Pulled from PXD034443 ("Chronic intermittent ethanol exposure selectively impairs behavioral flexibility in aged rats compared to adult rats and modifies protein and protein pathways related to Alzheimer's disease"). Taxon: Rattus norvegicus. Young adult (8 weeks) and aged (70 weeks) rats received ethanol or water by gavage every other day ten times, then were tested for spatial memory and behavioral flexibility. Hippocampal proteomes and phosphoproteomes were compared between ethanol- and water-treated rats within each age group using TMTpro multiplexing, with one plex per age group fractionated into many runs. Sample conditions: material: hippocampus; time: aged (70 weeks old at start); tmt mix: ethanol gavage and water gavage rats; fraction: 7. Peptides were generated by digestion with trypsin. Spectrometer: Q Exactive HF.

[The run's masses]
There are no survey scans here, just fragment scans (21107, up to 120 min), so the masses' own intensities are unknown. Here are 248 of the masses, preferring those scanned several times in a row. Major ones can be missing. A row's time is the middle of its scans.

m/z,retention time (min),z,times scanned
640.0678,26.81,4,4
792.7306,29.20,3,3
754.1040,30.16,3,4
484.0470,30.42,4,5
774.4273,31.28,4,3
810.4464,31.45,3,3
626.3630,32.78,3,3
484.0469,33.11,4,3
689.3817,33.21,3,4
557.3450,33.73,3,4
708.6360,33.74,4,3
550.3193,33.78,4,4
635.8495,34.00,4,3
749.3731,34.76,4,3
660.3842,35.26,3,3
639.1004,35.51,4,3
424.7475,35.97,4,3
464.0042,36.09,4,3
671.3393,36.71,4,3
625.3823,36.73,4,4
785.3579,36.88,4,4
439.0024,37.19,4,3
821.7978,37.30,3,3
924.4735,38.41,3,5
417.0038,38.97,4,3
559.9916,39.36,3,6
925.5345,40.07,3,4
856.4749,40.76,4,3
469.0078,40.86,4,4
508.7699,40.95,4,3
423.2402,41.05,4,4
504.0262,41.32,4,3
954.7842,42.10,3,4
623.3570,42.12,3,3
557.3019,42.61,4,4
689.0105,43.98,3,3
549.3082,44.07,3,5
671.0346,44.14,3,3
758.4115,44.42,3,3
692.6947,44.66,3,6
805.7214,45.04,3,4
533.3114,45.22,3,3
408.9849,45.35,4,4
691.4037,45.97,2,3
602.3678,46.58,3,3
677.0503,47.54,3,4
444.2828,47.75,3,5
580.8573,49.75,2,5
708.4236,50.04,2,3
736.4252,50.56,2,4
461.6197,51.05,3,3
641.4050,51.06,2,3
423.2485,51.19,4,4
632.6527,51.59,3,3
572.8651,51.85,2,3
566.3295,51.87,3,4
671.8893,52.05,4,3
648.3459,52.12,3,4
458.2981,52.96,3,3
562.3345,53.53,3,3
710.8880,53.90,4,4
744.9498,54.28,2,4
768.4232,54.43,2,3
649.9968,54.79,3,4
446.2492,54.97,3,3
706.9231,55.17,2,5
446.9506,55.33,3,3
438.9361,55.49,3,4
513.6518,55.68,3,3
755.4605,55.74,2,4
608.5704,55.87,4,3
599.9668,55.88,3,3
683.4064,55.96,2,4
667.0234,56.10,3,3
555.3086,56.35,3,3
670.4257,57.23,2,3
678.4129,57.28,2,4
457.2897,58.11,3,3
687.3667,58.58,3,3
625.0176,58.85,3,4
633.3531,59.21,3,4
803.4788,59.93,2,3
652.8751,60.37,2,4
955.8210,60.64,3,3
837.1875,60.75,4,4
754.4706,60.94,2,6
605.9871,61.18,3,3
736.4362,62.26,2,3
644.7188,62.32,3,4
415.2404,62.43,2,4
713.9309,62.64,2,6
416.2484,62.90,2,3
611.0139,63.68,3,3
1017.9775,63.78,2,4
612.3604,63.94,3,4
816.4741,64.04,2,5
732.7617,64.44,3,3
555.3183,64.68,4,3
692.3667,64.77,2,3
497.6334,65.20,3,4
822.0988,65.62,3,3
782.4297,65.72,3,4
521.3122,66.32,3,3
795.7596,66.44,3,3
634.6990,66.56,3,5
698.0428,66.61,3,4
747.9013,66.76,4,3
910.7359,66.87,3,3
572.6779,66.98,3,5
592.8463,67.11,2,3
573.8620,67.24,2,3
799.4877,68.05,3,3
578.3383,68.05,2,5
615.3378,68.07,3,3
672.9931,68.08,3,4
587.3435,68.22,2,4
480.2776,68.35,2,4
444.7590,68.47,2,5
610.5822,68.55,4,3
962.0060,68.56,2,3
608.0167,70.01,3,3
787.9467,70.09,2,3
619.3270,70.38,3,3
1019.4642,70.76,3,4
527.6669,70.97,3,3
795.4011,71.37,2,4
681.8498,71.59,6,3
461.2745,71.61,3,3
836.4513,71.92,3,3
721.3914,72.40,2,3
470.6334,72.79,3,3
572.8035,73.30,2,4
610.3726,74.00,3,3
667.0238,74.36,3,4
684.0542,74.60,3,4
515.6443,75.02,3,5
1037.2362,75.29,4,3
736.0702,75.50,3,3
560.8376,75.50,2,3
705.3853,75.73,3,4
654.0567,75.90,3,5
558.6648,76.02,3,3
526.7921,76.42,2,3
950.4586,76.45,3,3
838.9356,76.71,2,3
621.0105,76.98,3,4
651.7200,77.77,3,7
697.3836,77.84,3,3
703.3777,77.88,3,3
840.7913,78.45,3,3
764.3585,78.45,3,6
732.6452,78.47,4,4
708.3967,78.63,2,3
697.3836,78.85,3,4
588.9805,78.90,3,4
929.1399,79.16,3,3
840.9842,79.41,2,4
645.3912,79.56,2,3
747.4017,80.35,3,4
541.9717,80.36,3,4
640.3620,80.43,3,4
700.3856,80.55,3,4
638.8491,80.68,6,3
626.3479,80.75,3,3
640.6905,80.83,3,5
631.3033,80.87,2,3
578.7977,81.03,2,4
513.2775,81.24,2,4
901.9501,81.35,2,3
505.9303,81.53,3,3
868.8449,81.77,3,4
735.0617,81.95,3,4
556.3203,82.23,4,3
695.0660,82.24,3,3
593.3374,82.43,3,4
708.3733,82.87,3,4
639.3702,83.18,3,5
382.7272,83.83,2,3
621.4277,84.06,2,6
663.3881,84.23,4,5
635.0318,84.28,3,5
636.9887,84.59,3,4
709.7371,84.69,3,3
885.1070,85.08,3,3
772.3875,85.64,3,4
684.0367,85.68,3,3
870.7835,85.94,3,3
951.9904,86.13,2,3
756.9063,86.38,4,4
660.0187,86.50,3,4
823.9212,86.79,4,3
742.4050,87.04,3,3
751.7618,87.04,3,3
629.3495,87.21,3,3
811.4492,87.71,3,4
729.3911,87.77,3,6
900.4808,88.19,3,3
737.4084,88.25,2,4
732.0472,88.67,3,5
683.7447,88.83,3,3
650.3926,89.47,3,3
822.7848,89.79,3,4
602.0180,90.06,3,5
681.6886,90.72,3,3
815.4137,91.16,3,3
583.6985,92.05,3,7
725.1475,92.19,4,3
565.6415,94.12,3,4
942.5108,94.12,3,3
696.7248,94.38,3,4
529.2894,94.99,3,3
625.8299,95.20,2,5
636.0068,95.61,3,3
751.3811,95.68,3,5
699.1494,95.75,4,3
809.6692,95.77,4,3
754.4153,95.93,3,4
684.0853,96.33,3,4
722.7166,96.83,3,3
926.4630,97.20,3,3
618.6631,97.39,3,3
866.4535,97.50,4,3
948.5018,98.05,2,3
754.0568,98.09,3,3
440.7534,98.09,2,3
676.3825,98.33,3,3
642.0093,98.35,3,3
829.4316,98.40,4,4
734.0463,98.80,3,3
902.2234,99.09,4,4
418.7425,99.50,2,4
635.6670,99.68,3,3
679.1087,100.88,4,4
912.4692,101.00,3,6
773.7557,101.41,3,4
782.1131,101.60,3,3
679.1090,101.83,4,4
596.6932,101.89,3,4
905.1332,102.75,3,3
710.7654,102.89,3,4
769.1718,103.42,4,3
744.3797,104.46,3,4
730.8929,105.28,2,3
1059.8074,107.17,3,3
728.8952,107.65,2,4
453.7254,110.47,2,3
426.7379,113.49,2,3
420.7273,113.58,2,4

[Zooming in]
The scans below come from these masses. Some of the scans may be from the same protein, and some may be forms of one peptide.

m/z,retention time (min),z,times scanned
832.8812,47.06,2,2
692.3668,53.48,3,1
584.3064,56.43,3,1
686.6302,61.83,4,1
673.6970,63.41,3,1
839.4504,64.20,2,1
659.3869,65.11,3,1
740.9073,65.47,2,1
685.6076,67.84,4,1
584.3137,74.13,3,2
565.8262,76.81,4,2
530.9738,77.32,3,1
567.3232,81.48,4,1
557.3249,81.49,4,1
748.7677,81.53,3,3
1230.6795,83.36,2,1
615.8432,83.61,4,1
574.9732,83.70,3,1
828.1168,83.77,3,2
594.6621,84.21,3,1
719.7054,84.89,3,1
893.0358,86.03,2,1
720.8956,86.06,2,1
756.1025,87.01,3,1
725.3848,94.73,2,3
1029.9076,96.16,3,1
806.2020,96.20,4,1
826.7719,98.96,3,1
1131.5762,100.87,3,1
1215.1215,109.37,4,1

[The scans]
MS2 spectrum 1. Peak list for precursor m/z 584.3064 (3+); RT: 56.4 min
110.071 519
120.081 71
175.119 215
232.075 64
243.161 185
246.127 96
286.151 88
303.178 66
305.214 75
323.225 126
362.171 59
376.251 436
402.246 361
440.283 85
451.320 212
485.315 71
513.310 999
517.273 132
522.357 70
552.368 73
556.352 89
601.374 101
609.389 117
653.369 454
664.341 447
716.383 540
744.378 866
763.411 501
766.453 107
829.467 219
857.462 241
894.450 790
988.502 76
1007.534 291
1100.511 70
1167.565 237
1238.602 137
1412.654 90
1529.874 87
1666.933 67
Fragment annotation:
- 175.119: y1
- 303.178: y2
- 402.246: y3
- 517.273: y4
- 664.341: y5
- 763.411: y6
- 894.450: y7
- 1007.534: y8
- 1167.565: y9
- 1238.602: y10
- 376.251: b1
- 513.310: b2
- 744.378: b4
- 857.462: b5
- 988.502: b6
- 286.151: y2-17
- 485.315: a2
- 556.352: a3
- 716.383: a4
- 829.467: a5
- 232.075: int AC(cam)
- 362.171: int VFD
- 110.071: immonium H
- 120.081: immonium F
- 305.214: tag ion
Interpretation: (tmtpro)-AHAC(cam)IMVFDVQR
Assignment confidence: 99%
Other contenders: none

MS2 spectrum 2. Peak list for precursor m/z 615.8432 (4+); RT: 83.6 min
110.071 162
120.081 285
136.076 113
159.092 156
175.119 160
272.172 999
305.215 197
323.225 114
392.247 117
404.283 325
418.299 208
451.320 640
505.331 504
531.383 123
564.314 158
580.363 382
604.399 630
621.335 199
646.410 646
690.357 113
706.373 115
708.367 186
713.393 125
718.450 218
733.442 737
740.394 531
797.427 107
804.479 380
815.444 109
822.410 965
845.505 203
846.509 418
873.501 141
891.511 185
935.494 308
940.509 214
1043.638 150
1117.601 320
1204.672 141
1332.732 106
Fragment annotation:
- 451.320: y1
- 580.363: y2
- 740.394: y3
- 940.509: y5
- 392.247: b1
- 505.331: b2
- 604.399: b3
- 733.442: b4
- 804.479: b5
- 891.511: b6
- 873.501: b6-18
- 305.215: tag ion
Interpretation: (tmtpro)-SLVEASSSGVSVLSLC(cam)EK(tmtpro)
Assignment confidence: 99%
Other contenders: none

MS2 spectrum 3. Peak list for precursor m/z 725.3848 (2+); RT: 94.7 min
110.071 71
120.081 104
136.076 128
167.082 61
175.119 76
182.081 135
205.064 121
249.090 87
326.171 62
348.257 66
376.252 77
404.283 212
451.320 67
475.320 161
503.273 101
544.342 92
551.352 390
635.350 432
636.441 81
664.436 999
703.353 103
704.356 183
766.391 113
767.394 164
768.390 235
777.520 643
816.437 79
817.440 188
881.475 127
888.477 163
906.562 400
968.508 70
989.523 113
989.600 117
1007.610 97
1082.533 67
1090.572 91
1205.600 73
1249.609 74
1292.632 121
Fragment annotation:
- 182.081: y1
- 404.283: b1
- 551.352: b2
- 664.436: b3
- 777.520: b4
- 906.562: b5
- 1007.610: b6
- 989.600: b6-18
- 636.441: a3
- 205.064: int M(ox)G
- 249.090: int TM(ox)
- 120.081: immonium F
- 136.076: immonium Y
Interpretation: (tmtpro)-VFIIETM(ox)GGY
Assignment confidence: 99%
Other contenders: none

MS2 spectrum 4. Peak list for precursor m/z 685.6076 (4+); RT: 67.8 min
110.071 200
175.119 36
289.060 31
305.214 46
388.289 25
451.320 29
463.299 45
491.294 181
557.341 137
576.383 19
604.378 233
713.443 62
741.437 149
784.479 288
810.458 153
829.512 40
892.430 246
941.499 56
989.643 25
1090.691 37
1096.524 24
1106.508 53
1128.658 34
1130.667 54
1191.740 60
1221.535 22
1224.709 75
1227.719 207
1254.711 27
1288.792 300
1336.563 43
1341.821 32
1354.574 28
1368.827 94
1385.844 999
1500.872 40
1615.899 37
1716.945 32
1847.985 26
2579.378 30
Fragment annotation:
- 175.119: y1
- 557.341: y5
- 989.643: y6
- 1090.691: y7
- 1191.740: y8
- 1288.792: y9
- 1385.844: y10
- 1500.872: y11
- 1615.899: y12
- 1716.945: y13
- 1847.985: y14
- 491.294: b1
- 604.378: b2
- 741.437: b3
- 892.430: b4
- 1354.574: b8
- 1368.827: y10-17
- 1106.508: b6-18
- 1221.535: b7-18
- 1336.563: b8-18
- 463.299: a1
- 576.383: a2
- 713.443: a3
- 289.060: int HC(triox)
- 829.512: int PPTTK(tmtpro)
- 110.071: immonium H
- 305.214: tag ion
Interpretation: (tmtpro)-WLHC(triox)MTDDPPTTK(tmtpro)PLTAR
Assignment confidence: 90%
Other contenders: none

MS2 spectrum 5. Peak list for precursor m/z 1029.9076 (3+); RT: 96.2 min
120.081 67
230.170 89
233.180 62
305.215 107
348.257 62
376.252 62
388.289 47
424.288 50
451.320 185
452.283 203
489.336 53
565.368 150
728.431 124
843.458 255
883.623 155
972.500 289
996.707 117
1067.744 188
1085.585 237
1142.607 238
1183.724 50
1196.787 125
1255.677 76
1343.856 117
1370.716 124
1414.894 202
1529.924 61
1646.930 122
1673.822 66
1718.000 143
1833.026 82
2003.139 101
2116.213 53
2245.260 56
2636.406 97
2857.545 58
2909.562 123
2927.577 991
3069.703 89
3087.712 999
Fragment annotation:
- 451.320: y1
- 883.623: y2
- 996.707: y3
- 1067.744: y4
- 1196.787: y5
- 1343.856: y6
- 1414.894: y7
- 1529.924: y8
- 1718.000: y10
- 1833.026: y11
- 2003.139: y13
- 2116.213: y14
- 2245.260: y15
- 452.283: b1
- 565.368: b2
- 728.431: b3
- 843.458: b4
- 972.500: b5
- 1085.585: b6
- 1142.607: b7
- 1370.716: b9
- 1673.822: b12
- 424.288: a1
- 3087.712: precursor
- 120.081: immonium F
- 305.215: tag ion
Interpretation: (tmtpro)-FLYDELGLDSTDAFEALK(tmtpro)K(tmtpro)
Assignment confidence: 99%
Other contenders: none

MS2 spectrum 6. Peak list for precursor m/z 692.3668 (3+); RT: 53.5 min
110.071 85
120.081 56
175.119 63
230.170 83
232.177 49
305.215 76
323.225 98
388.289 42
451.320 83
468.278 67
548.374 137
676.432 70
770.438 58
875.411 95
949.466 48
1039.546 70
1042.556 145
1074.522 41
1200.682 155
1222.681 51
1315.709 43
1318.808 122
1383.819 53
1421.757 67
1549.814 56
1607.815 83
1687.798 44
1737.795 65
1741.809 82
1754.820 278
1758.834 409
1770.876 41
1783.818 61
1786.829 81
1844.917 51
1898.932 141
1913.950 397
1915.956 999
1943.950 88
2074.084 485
Fragment annotation:
- 175.119: y1
- 1200.682: y7
- 1315.709: y8
- 1607.815: y10
- 468.278: b1
- 875.411: b4
- 1421.757: b6
- 1549.814: b7
- 120.081: immonium F
- 305.215: tag ion
Interpretation: (tmtpro)-YYEDNK(tmtpro)QFFGR
Assignment confidence: 90%
Other contenders: none

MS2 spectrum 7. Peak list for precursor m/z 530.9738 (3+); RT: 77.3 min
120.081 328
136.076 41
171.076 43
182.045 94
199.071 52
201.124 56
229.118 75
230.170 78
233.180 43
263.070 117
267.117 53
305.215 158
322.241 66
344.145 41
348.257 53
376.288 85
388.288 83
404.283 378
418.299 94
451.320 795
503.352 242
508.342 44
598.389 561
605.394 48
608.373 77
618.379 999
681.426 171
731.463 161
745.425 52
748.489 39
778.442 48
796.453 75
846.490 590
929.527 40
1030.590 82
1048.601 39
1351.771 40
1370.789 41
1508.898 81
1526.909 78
Fragment annotation:
- 451.320: y1
- 598.389: y2
- 745.425: y3
- 404.283: b1
- 503.352: b2
- 618.379: b3
- 731.463: b4
- 846.490: b5
- 681.426: y3-64
- 796.453: y4-64
- 929.527: b6-64
- 376.288: a1
- 201.124: int DL-28
- 229.118: int DL
- 263.070: int DM(ox)
- 344.145: int DLD
- 120.081: immonium F
- 305.215: tag ion
Interpretation: (tmtpro)-VVDLDM(ox)FK(tmtpro)
Assignment confidence: 99%
Other contenders: none

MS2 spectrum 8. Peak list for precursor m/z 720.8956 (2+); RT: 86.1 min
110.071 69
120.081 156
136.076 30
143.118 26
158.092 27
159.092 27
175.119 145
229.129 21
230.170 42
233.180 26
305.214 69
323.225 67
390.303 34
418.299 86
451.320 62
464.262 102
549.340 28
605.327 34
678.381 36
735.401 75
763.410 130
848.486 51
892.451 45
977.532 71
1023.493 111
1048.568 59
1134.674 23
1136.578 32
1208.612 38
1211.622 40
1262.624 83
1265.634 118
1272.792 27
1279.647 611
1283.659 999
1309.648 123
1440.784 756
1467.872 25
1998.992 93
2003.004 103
Fragment annotation:
- 175.119: y1
- 464.262: y4
- 763.410: y7
- 892.451: y8
- 1023.493: y9
- 418.299: b1
- 549.340: b2
- 678.381: b3
- 735.401: b4
- 848.486: b5
- 977.532: b6
- 1048.568: b7
- 158.092: y1-17
- 229.129: y2-17
- 390.303: a1
- 1440.784: precursor
- 120.081: immonium F
- 305.214: tag ion
Interpretation: (tmtpro)-LMEGLEAFAR
Assignment confidence: 99%
Other contenders: none

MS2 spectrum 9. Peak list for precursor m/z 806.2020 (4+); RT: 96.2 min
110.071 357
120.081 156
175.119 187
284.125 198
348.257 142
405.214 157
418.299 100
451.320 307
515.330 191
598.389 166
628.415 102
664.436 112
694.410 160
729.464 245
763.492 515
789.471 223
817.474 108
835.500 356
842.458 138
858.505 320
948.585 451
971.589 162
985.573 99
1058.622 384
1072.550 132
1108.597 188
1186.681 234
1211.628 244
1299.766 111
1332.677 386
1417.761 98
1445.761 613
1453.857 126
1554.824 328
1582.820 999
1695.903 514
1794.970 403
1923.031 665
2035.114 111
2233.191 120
Fragment annotation:
- 175.119: y1
- 515.330: y5
- 628.415: y6
- 729.464: y7
- 858.505: y8
- 971.589: y9
- 1058.622: y10
- 1186.681: y11
- 1299.766: y12
- 694.410: b3
- 1332.677: b9
- 1445.761: b10
- 1582.820: b11
- 1695.903: b12
- 1794.970: b13
- 1923.031: b14
- 2233.191: b17-18
- 1417.761: a10
- 1554.824: a11
- 110.071: immonium H
- 120.081: immonium F
Interpretation: (tmtpro)-EFLLTGHDDLHLVQIQSLETLGVLAR
Assignment confidence: 99%
Other contenders: none

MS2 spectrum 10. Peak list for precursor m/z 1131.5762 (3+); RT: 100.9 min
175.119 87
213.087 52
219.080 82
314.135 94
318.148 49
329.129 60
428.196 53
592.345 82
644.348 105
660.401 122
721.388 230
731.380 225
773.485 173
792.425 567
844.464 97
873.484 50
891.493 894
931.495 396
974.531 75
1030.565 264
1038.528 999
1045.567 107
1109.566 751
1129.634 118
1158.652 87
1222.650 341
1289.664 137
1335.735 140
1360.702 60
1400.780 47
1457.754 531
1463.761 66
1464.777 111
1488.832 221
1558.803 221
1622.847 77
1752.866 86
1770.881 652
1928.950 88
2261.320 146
Fragment annotation:
- 175.119: y1
- 644.348: y6
- 731.380: y7
- 844.464: y8
- 931.495: y9
- 1030.565: y10
- 1129.634: y11
- 1289.664: y12
- 1360.702: y13
- 1457.754: y14
- 1558.803: y15
- 1770.881: y17
- 1928.950: y19
- 592.345: b3
- 721.388: b4
- 792.425: b5
- 891.493: b6
- 1038.528: b7
- 1109.566: b8
- 1222.650: b9
- 1335.735: b10
- 1464.777: b11
- 1622.847: b13
- 1752.866: y17-18
- 873.484: b6-18
- 974.531: b7-64
- 1045.567: b8-64
- 1158.652: b9-64
- 1400.780: b11-64
- 213.087: int PD
- 219.080: int M(ox)A
- 314.135: int TPD
- 318.148: int AVM(ox)
- 329.129: int PAC(cam)
- 428.196: int PAC(cam)V
Interpretation: (tmtpro)-MGVEAVM(ox)ALLEGTPDTPAC(cam)VVSLSGNQAVR
Assignment confidence: 99%
Other contenders: none

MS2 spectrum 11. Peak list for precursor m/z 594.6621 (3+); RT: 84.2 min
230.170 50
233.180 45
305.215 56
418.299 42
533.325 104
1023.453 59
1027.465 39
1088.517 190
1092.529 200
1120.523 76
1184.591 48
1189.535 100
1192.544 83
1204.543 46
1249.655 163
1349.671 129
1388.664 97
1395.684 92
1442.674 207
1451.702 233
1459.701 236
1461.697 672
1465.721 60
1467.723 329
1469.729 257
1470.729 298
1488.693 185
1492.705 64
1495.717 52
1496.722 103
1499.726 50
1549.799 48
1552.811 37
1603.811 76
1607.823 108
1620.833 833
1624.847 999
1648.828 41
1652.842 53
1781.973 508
Fragment annotation: none made
Interpretation: unidentified

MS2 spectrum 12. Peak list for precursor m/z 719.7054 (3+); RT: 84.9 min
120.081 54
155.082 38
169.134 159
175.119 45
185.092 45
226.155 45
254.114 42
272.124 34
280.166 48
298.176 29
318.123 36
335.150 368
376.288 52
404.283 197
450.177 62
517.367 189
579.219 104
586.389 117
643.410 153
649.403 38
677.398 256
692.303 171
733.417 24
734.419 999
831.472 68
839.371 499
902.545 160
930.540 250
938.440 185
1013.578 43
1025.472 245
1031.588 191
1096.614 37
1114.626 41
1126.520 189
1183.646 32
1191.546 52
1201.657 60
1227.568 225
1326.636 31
Fragment annotation:
- 175.119: y1
- 335.150: y2
- 450.177: y3
- 579.219: y4
- 692.303: y5
- 839.371: y6
- 938.440: y7
- 1025.472: y8
- 1126.520: y9
- 1227.568: y10
- 1326.636: y11
- 404.283: b1
- 517.367: b2
- 677.398: b3
- 734.419: b4
- 831.472: b5
- 930.540: b6
- 1031.588: b7
- 318.123: y2-17
- 1013.578: b7-18
- 1114.626: b8-18
- 1201.657: b9-18
- 376.288: a1
- 649.403: a3
- 902.545: a6
- 155.082: int GP
- 280.166: int PVT-18
- 298.176: int PVT
- 120.081: immonium F
Interpretation: (tmtpro)-VLC(cam)GPVTTSVFLEDC(cam)R
Assignment confidence: 99%
Other contenders: none

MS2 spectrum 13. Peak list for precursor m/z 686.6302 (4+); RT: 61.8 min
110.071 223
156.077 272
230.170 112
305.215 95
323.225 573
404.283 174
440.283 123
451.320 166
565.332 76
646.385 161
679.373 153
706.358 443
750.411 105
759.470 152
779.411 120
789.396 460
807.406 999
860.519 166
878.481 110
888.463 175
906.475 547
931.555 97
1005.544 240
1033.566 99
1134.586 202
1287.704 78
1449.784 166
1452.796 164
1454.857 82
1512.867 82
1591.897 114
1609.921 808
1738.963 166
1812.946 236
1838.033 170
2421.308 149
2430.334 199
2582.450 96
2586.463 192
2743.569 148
Fragment annotation: none made
Interpretation: no confident match

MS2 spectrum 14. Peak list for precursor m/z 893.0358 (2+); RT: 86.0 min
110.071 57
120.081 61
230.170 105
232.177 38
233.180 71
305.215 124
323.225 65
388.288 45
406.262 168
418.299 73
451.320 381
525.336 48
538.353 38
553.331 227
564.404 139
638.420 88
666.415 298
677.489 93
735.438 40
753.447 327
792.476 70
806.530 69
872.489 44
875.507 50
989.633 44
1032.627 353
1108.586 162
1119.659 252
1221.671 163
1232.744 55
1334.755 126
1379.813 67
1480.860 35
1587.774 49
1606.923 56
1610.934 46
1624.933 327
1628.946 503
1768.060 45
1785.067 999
Fragment annotation:
- 451.320: y1
- 564.404: y2
- 677.489: y3
- 806.530: y4
- 1032.627: y6
- 1119.659: y7
- 1232.744: y8
- 1379.813: y9
- 406.262: b1
- 553.331: b2
- 666.415: b3
- 753.447: b4
- 1108.586: b7
- 1221.671: b8
- 1334.755: b9
- 735.438: b4-18
- 525.336: a2
- 638.420: a3
- 1785.067: precursor
- 120.081: immonium F
- 305.215: tag ion
Interpretation: (tmtpro)-TFISPEELIK(tmtpro)
Assignment confidence: 99%
Other contenders: none

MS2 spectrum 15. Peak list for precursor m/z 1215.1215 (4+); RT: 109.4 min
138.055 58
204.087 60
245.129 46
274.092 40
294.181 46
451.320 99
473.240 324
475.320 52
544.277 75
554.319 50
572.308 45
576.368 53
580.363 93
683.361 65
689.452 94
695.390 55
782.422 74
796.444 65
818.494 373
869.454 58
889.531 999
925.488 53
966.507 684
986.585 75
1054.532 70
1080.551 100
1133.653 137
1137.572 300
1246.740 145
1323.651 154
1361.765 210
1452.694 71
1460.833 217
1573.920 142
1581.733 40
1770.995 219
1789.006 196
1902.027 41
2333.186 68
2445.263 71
Fragment annotation:
- 451.320: y1
- 580.363: y2
- 695.390: y3
- 782.422: y4
- 869.454: y5
- 966.507: y6
- 1080.551: y7
- 1137.572: y8
- 1323.651: y9
- 1452.694: y10
- 1581.733: y11
- 475.320: b2
- 576.368: b3
- 689.452: b4
- 818.494: b5
- 889.531: b6
- 986.585: b7
- 1133.653: b8
- 1246.740: b9
- 1361.765: b10
- 1460.833: b11
- 1573.920: b12
- 1789.006: b14
- 1770.995: b14-18
- 1902.027: b15-18
- 245.129: int PF
- 473.240: int PFLD
- 554.319: int PLTLE
- 572.308: int PFLDV
- 683.361: int PLTLEE
Interpretation: (tmtpro)-AVTLEAPFLDVLNTMMDTTLPLTLEELEEWGNPSSDEK(tmtpro)
Assignment confidence: 99%
Other contenders: none

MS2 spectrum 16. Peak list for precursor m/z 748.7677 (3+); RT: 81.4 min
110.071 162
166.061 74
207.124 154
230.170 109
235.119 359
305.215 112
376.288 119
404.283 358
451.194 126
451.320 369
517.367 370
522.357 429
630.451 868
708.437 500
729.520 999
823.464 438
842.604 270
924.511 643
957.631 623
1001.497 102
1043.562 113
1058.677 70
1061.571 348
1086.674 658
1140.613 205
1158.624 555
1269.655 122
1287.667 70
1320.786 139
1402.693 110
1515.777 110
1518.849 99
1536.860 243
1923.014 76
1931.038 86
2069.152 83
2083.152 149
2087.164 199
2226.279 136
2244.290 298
Fragment annotation:
- 451.320: y1
- 522.357: y2
- 708.437: y3
- 823.464: y4
- 924.511: y5
- 1061.571: y6
- 1158.624: y7
- 1287.667: y8
- 1402.693: y9
- 1515.777: y10
- 404.283: b1
- 517.367: b2
- 630.451: b3
- 729.520: b4
- 842.604: b5
- 957.631: b6
- 1086.674: b7
- 1320.786: b9
- 1536.860: b11
- 1043.562: y6-18
- 1140.613: y7-18
- 1269.655: y8-18
- 1518.849: b11-18
- 376.288: a1
- 1058.677: a7
- 2244.290: precursor
- 207.124: int PH-28
- 235.119: int PH
- 451.194: int PHTD
- 110.071: immonium H
- 305.215: tag ion
Interpretation: (tmtpro)-VLLVIDEPHTDWAK(tmtpro)
Assignment confidence: 99%
Other contenders: none

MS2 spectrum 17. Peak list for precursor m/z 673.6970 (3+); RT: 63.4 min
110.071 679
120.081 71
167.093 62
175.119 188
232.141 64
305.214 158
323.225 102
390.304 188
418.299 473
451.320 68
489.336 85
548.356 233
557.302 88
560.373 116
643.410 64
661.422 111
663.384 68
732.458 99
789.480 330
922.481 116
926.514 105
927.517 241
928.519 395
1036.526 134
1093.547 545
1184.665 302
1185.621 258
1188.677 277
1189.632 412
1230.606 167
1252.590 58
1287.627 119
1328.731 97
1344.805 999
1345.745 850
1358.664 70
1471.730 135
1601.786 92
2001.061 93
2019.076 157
Fragment annotation:
- 175.119: y1
- 548.356: y4
- 663.384: y5
- 922.481: y7
- 1036.526: y8
- 1093.547: y9
- 1230.606: y10
- 1287.627: y11
- 1358.664: y12
- 1601.786: y15
- 418.299: b1
- 489.336: b2
- 560.373: b3
- 661.422: b4
- 732.458: b5
- 789.480: b6
- 1471.730: b12
- 643.410: b4-18
- 390.304: a1
- 2019.076: precursor
- 110.071: immonium H
- 120.081: immonium F
- 305.214: tag ion
Interpretation: (tmtpro)-IAATAGHGNC(cam)VDFLIR
Assignment confidence: 99%
Other contenders: none

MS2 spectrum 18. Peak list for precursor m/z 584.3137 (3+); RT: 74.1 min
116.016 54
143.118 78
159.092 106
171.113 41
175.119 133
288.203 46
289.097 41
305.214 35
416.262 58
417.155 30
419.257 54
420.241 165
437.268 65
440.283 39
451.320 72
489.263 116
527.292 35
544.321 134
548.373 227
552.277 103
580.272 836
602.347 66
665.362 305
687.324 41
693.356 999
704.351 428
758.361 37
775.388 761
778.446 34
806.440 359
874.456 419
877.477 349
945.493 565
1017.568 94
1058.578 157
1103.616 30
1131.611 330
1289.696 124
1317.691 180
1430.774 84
Fragment annotation:
- 175.119: y1
- 288.203: y2
- 416.262: y3
- 544.321: y4
- 704.351: y5
- 775.388: y6
- 874.456: y7
- 945.493: y8
- 1058.578: y9
- 420.241: b1
- 580.272: b2
- 693.356: b3
- 806.440: b4
- 877.477: b5
- 527.292: y4-17
- 687.324: y5-17
- 758.361: y6-17
- 552.277: a2
- 665.362: a3
- 778.446: a4
- 143.118: int AV-28
- 171.113: int AV
- 289.097: int C(cam)Q
- 417.155: int C(cam)QQ
- 305.214: tag ion
Interpretation: (tmtpro)-DC(cam)ILAVAC(cam)QQLR
Assignment confidence: 99%
Other contenders: none

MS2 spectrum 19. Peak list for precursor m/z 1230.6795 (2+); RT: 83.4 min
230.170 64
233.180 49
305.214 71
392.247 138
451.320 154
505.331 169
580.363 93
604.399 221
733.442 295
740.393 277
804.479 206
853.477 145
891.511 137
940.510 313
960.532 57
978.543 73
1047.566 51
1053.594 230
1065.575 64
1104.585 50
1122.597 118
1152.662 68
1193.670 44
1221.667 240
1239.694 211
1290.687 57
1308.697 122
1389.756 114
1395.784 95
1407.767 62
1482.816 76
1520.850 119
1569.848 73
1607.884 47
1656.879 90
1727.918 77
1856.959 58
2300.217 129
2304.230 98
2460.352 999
The same neutral mass as scan 2, in a different charge state and at about the same time. The peaks in common include that scan's b3, b4, b5, b6, y1, y2, y3 and y5.
Fragment annotation:
- 451.320: y1
- 580.363: y2
- 740.393: y3
- 853.477: y4
- 940.510: y5
- 1053.594: y6
- 1152.662: y7
- 1239.694: y8
- 1395.784: y10
- 1482.816: y11
- 1569.848: y12
- 1656.879: y13
- 1727.918: y14
- 1856.959: y15
- 392.247: b1
- 505.331: b2
- 604.399: b3
- 733.442: b4
- 804.479: b5
- 891.511: b6
- 978.543: b7
- 1065.575: b8
- 1122.597: b9
- 1221.667: b10
- 1308.697: b11
- 1407.767: b12
- 1520.850: b13
- 1607.884: b14
- 960.532: b7-18
- 1047.566: b8-18
- 1104.585: b9-18
- 1290.687: b11-18
- 1389.756: b12-18
- 1193.670: a10
- 2460.352: precursor
- 305.214: tag ion
Interpretation: (tmtpro)-SLVEASSSGVSVLSLC(cam)EK(tmtpro)
Assignment confidence: 99%
Other contenders: none

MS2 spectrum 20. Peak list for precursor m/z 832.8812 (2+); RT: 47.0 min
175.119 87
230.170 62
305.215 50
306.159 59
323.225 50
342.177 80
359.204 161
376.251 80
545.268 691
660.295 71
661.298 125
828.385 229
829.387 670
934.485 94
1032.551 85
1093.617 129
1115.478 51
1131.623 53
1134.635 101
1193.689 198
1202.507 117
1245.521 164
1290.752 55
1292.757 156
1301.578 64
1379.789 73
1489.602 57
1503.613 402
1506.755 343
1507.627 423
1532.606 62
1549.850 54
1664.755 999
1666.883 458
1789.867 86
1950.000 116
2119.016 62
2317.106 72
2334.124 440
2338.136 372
Fragment annotation:
- 175.119: y1
- 306.159: y2
- 1245.521: y9
- 1664.755: precursor
- 305.215: tag ion
Interpretation: (tmtpro)-DFQYNEEEMR
Assignment confidence: 90%
Other contenders: none

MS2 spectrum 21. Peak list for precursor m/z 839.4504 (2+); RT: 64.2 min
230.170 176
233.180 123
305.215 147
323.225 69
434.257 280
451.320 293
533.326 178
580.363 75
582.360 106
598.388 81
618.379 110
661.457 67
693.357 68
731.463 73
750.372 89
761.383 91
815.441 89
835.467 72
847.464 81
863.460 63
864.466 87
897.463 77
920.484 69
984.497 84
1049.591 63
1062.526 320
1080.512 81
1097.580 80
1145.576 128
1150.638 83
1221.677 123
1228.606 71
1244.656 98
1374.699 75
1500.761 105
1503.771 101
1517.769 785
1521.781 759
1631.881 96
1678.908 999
Fragment annotation:
- 451.320: y1
- 598.388: y2
- 815.441: y4
- 1145.576: y7
- 1244.656: y8
- 434.257: b1
- 533.326: b2
- 693.357: b3
- 750.372: b4
- 863.460: b5
- 920.484: b6
- 1080.512: b7
- 835.467: a5
- 305.215: tag ion
Interpretation: (tmtpro)-EVC(cam)GLGC(cam)FK(tmtpro)
Assignment confidence: 99%
Other contenders: none

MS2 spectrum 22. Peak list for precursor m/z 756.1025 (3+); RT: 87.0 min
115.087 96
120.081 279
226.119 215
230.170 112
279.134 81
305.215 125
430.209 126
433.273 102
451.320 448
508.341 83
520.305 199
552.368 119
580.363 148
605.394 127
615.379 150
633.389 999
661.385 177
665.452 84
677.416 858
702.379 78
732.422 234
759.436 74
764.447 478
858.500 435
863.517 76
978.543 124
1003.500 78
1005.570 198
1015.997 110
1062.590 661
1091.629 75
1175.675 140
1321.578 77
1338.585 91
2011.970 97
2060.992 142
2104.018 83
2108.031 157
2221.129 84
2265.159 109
Fragment annotation:
- 451.320: y1
- 580.363: y2
- 677.416: y3
- 764.447: y4
- 863.517: y5
- 978.543: y6
- 1091.629: y7
- 433.273: b1
- 520.305: b2
- 633.389: b3
- 858.500: b5
- 1005.570: b6
- 1062.590: b7
- 1175.675: b8
- 615.379: b3-18
- 605.394: a3
- 226.119: int PQ
- 430.209: int PQFG
- 120.081: immonium F
- 305.215: tag ion
Interpretation: (tmtpro)-QSLPQFGIIDVSPEK(tmtpro)
Assignment confidence: 99%
Other contenders: none

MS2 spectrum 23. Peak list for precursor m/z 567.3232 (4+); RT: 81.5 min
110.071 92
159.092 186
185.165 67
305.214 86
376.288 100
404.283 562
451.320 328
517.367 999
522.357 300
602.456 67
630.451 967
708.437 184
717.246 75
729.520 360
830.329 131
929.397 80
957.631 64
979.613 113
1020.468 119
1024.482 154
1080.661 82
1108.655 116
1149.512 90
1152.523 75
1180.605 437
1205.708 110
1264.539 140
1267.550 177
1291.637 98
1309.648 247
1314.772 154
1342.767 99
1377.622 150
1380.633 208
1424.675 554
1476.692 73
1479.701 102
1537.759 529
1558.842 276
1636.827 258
Against scan 16, this peptide measures about 21.98 Da heavier. Shared peaks include that scan's b1, b2, b3, b4, b6, y1, y2 and y3. Shifted by that mass: that scan's b7 to 1108.655, b9 to 1342.767, b11 to 1558.842, y8 to 1309.648, y9 to 1424.675.
Fragment annotation:
- 451.320: y1
- 522.357: y2
- 708.437: y3
- 1309.648: y8
- 1424.675: y9
- 1537.759: y10
- 1636.827: y11
- 404.283: b1
- 517.367: b2
- 630.451: b3
- 729.520: b4
- 957.631: b6
- 1108.655: b7
- 1205.708: b8
- 1342.767: b9
- 1558.842: b11
- 1291.637: y8-18
- 376.288: a1
- 602.456: a3
- 1080.661: a7
- 1314.772: a9
- 110.071: immonium H
- 159.092: immonium W
- 305.214: tag ion
Interpretation: (tmtpro)-VLLVIDEPHTDWAK(tmtpro), carrying a sodium ion in place of a proton (+21.982 Da) at an undetermined site
Assignment confidence: 90%
Other contenders: none

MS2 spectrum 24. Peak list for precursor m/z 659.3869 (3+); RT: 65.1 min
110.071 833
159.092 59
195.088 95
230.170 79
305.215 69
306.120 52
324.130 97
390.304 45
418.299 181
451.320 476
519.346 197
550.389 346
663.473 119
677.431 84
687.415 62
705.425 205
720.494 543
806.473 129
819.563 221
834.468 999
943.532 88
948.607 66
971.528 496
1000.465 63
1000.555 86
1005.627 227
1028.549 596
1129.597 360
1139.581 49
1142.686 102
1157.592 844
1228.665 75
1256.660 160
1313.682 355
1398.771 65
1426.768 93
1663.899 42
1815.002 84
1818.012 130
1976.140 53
Fragment annotation:
- 451.320: y1
- 550.389: y2
- 663.473: y3
- 720.494: y4
- 819.563: y5
- 948.607: y6
- 1005.627: y7
- 1142.686: y8
- 418.299: b1
- 519.346: b2
- 705.425: b3
- 834.468: b4
- 971.528: b5
- 1028.549: b6
- 1157.592: b7
- 1256.660: b8
- 1313.682: b9
- 1426.768: b10
- 687.415: b3-18
- 1139.581: b7-18
- 390.304: a1
- 677.431: a3
- 806.473: a4
- 943.532: a5
- 1000.555: a6
- 1129.597: a7
- 1228.665: a8
- 1398.771: a10
- 1976.140: precursor
- 195.088: int HG
- 306.120: int EHG-18
- 324.130: int EHG
- 110.071: immonium H
- 159.092: immonium W
- 305.215: tag ion
Interpretation: (tmtpro)-ITWEHGEVGLVK(tmtpro)
Assignment confidence: 99%
Other contenders: none

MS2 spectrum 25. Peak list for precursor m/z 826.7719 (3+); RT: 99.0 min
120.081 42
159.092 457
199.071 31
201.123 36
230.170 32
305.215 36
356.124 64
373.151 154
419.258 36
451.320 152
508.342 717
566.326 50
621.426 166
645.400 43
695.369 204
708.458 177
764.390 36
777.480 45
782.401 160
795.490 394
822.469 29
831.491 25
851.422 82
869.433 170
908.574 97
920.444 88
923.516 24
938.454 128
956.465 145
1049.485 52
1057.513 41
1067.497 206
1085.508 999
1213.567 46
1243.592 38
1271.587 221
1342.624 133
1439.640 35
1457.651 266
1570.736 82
Fragment annotation:
- 451.320: y1
- 508.342: y2
- 621.426: y3
- 708.458: y4
- 795.490: y5
- 908.574: y6
- 419.258: b1
- 566.326: b2
- 695.369: b3
- 782.401: b4
- 869.433: b5
- 956.465: b6
- 1085.508: b7
- 1271.587: b8
- 1342.624: b9
- 1457.651: b10
- 1570.736: b11
- 777.480: y5-18
- 764.390: b4-18
- 851.422: b5-18
- 938.454: b6-18
- 1067.497: b7-18
- 1439.640: b10-18
- 1057.513: a7
- 1243.592: a8
- 201.123: int IS
- 373.151: int WAD
- 120.081: immonium F
- 159.092: immonium W
- 305.215: tag ion
Interpretation: (tmtpro)-NFESSSEWADLISSLGK(tmtpro)
Assignment confidence: 99%
Other contenders: none

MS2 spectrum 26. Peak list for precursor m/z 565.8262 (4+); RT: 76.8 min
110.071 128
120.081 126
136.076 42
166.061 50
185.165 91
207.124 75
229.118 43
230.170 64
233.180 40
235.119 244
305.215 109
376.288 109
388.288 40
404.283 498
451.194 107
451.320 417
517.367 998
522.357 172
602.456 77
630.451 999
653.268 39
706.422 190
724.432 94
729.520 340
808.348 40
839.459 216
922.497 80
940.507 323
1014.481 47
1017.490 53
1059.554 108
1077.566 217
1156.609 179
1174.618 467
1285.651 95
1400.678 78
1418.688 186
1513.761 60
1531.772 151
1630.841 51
Against scan 16, this peptide measures about 15.99 Da heavier. The peaks in common include that scan's b1, b2, b3, b4, y1 and y2. Shifted by that mass: that scan's y3 to 724.432, y4 to 839.459, y5 to 940.507, y6 to 1077.566, y7 to 1174.618.
Fragment annotation:
- 451.320: y1
- 522.357: y2
- 724.432: y3
- 839.459: y4
- 940.507: y5
- 1077.566: y6
- 1174.618: y7
- 1418.688: y9
- 1531.772: y10
- 1630.841: y11
- 404.283: b1
- 517.367: b2
- 630.451: b3
- 729.520: b4
- 706.422: y3-18
- 922.497: y5-18
- 1059.554: y6-18
- 1156.609: y7-18
- 1285.651: y8-18
- 1400.678: y9-18
- 1513.761: y10-18
- 376.288: a1
- 602.456: a3
- 207.124: int PH-28
- 229.118: int ID
- 235.119: int PH
- 451.194: int PHTD
- 653.268: int PHTDW(ox)
- 110.071: immonium H
- 305.215: tag ion
Interpretation: (tmtpro)-VLLVIDEPHTDW(ox)AK(tmtpro)
Assignment confidence: 90%
Other contenders: none

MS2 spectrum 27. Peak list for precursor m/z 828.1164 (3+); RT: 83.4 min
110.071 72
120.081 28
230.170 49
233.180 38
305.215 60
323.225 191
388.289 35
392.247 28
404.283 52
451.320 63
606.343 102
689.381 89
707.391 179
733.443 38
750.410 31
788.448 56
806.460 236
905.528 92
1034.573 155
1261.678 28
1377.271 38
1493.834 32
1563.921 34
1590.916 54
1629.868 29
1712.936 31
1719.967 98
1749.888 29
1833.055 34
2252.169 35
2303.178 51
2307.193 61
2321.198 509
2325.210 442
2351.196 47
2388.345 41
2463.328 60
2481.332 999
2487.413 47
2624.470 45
Fragment annotation: none made
Interpretation: not identified

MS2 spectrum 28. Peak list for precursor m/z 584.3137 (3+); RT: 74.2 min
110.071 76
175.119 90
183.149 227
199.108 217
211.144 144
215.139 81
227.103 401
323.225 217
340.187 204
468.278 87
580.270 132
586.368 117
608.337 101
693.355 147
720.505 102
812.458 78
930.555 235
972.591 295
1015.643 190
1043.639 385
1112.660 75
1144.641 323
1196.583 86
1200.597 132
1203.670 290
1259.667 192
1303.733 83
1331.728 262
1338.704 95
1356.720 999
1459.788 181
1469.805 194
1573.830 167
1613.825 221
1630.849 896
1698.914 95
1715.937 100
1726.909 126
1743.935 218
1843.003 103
Same precursor as scan 18 and at about the same time. Shared peaks include that scan's b2, b3 and y1.
Fragment annotation:
- 175.119: y1
- 580.270: b2
- 693.355: b3
Interpretation: (tmtpro)-DC(cam)ILAVAC(cam)QQLR
Assignment confidence: 90%
Other contenders: none

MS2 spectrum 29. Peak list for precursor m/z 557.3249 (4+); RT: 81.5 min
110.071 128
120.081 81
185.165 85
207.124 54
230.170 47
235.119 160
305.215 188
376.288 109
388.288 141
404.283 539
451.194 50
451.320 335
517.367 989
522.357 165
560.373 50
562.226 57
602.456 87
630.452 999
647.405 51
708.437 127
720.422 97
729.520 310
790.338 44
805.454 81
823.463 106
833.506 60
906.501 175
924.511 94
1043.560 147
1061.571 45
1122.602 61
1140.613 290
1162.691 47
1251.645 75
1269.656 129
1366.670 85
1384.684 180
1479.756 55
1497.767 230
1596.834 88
Fragment annotation: none made
Interpretation: no peptide assigned

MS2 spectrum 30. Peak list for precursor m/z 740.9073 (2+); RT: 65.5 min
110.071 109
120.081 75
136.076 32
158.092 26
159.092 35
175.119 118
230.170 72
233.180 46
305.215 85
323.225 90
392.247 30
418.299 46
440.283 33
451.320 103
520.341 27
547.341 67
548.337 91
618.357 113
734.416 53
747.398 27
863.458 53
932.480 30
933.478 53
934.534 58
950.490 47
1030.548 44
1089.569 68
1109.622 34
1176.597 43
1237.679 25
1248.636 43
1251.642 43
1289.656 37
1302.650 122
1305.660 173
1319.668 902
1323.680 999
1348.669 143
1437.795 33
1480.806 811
Fragment annotation:
- 175.119: y1
- 618.357: y6
- 747.398: y7
- 933.478: y8
- 1089.569: y10
- 392.247: b1
- 548.337: b3
- 734.416: b4
- 863.458: b5
- 950.490: b6
- 158.092: y1-17
- 932.480: b6-18
- 520.341: a3
- 1480.806: precursor
- 159.092: immonium W
- 305.215: tag ion
Interpretation: (tmtpro)-SGVWESVSGLR
Assignment confidence: 99%
Other contenders: none

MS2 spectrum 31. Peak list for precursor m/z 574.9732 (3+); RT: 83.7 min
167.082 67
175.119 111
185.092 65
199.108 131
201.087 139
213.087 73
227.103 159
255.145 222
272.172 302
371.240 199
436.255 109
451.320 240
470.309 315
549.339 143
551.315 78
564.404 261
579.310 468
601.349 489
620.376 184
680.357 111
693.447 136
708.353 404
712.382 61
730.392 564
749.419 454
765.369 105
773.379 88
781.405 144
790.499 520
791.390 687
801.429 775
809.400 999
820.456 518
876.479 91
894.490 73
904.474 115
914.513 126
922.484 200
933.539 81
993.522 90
Fragment annotation:
- 175.119: y1
- 272.172: y2
- 371.240: y3
- 470.309: y4
- 601.349: y5
- 730.392: y6
- 801.429: y7
- 914.513: y8
- 579.310: b2
- 708.353: b3
- 809.400: b4
- 922.484: b5
- 993.522: b6
- 255.145: y2-17
- 712.382: y6-18
- 791.390: b4-18
- 904.474: b5-18
- 551.315: a2
- 680.357: a3
- 781.405: a4
- 894.490: a5
- 201.087: int AE
Interpretation: (tmtpro)-Q(-nh3)YETLAEMVVPR
Assignment confidence: 75%
Other contenders: none

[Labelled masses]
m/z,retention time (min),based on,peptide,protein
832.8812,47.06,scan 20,(tmtpro)-DFQYNEEEMR,Atp6v1c1
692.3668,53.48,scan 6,(tmtpro)-YYEDNK(tmtpro)QFFGR,Ndufa12
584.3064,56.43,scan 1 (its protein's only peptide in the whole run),(tmtpro)-AHAC(cam)IMVFDVQR,Rabl2 (rests on one peptide)
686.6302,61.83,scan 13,unknown,-
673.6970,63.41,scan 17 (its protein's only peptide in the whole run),(tmtpro)-IAATAGHGNC(cam)VDFLIR,Asb1 (rests on one peptide)
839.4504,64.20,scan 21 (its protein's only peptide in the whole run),(tmtpro)-EVC(cam)GLGC(cam)FK(tmtpro),Uncharacterized protein KIAA0930 homolog (Q4G008) (rests on one peptide)
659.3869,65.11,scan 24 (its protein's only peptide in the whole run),(tmtpro)-ITWEHGEVGLVK(tmtpro),Sema4d (rests on one peptide)
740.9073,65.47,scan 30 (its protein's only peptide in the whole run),(tmtpro)-SGVWESVSGLR,Jph4 (rests on one peptide)
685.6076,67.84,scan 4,(tmtpro)-WLHC(triox)MTDDPPTTK(tmtpro)PLTAR,Ndufa12
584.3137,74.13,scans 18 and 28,(tmtpro)-DC(cam)ILAVAC(cam)QQLR,Tbcc
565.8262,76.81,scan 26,(tmtpro)-VLLVIDEPHTDW(ox)AK(tmtpro),Syn1
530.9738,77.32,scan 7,(tmtpro)-VVDLDM(ox)FK(tmtpro),Prepl
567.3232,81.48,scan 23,"(tmtpro)-VLLVIDEPHTDWAK(tmtpro) and a sodium ion in place of a proton (+21.982 Da), position not fixed by the fragments",Syn1
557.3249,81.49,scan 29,unknown,-
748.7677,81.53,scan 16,(tmtpro)-VLLVIDEPHTDWAK(tmtpro),Syn1
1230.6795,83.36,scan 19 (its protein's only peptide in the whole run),(tmtpro)-SLVEASSSGVSVLSLC(cam)EK(tmtpro),Pa2g4 (rests on one peptide)
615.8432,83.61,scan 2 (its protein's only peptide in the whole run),(tmtpro)-SLVEASSSGVSVLSLC(cam)EK(tmtpro),Pa2g4 (rests on one peptide)
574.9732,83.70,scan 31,(tmtpro)-Q(-nh3)YETLAEMVVPR (uncertain),"Atp6v1c1, if the peptide is right"
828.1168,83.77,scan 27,unknown,-
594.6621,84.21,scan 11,unknown,-
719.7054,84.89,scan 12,(tmtpro)-VLC(cam)GPVTTSVFLEDC(cam)R,Tbcc
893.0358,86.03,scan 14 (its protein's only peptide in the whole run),(tmtpro)-TFISPEELIK(tmtpro),Rapgef1 (rests on one peptide)
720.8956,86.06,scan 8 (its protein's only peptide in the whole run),(tmtpro)-LMEGLEAFAR,Naa80 (rests on one peptide)
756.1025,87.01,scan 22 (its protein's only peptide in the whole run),(tmtpro)-QSLPQFGIIDVSPEK(tmtpro),Ptprr (rests on one peptide)
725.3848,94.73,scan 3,(tmtpro)-VFIIETM(ox)GGY,Pfkm (or a close relative)
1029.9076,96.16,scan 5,(tmtpro)-FLYDELGLDSTDAFEALK(tmtpro)K(tmtpro),Prepl
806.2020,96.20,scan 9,(tmtpro)-EFLLTGHDDLHLVQIQSLETLGVLAR,Ipo4
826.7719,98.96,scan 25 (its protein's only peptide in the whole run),(tmtpro)-NFESSSEWADLISSLGK(tmtpro),Dop1b (rests on one peptide)
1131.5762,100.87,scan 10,(tmtpro)-MGVEAVM(ox)ALLEGTPDTPAC(cam)VVSLSGNQAVR,a variant or close relative of Pfkm
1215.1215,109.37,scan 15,(tmtpro)-AVTLEAPFLDVLNTMMDTTLPLTLEELEEWGNPSSDEK(tmtpro),Prepl

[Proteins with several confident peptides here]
- Scans 3 and 10: 2 peptides of ATP-dependent 6-phosphofructokinase, muscle type (Pfkm, P47858) or of its close relatives.
- Scans 4 and 6: 2 peptides of NADH dehydrogenase [ubiquinone] 1 alpha subcomplex subunit 12 (Ndufa12, F1LXA0). These scans cover residues 52-62 and 93-110 of its 149 residues.
- Scans 5, 7 and 15: 3 peptides of Prolyl endopeptidase-like (Prepl, Q5HZA6). These scans cover residues 348-355, 577-614 and 704-722 of its 726 residues.
- Scans 12, 18 and 28: 2 peptides of Tubulin-specific chaperone C (Tbcc, M0R7S2). These scans cover residues 229-256 of its 340 residues.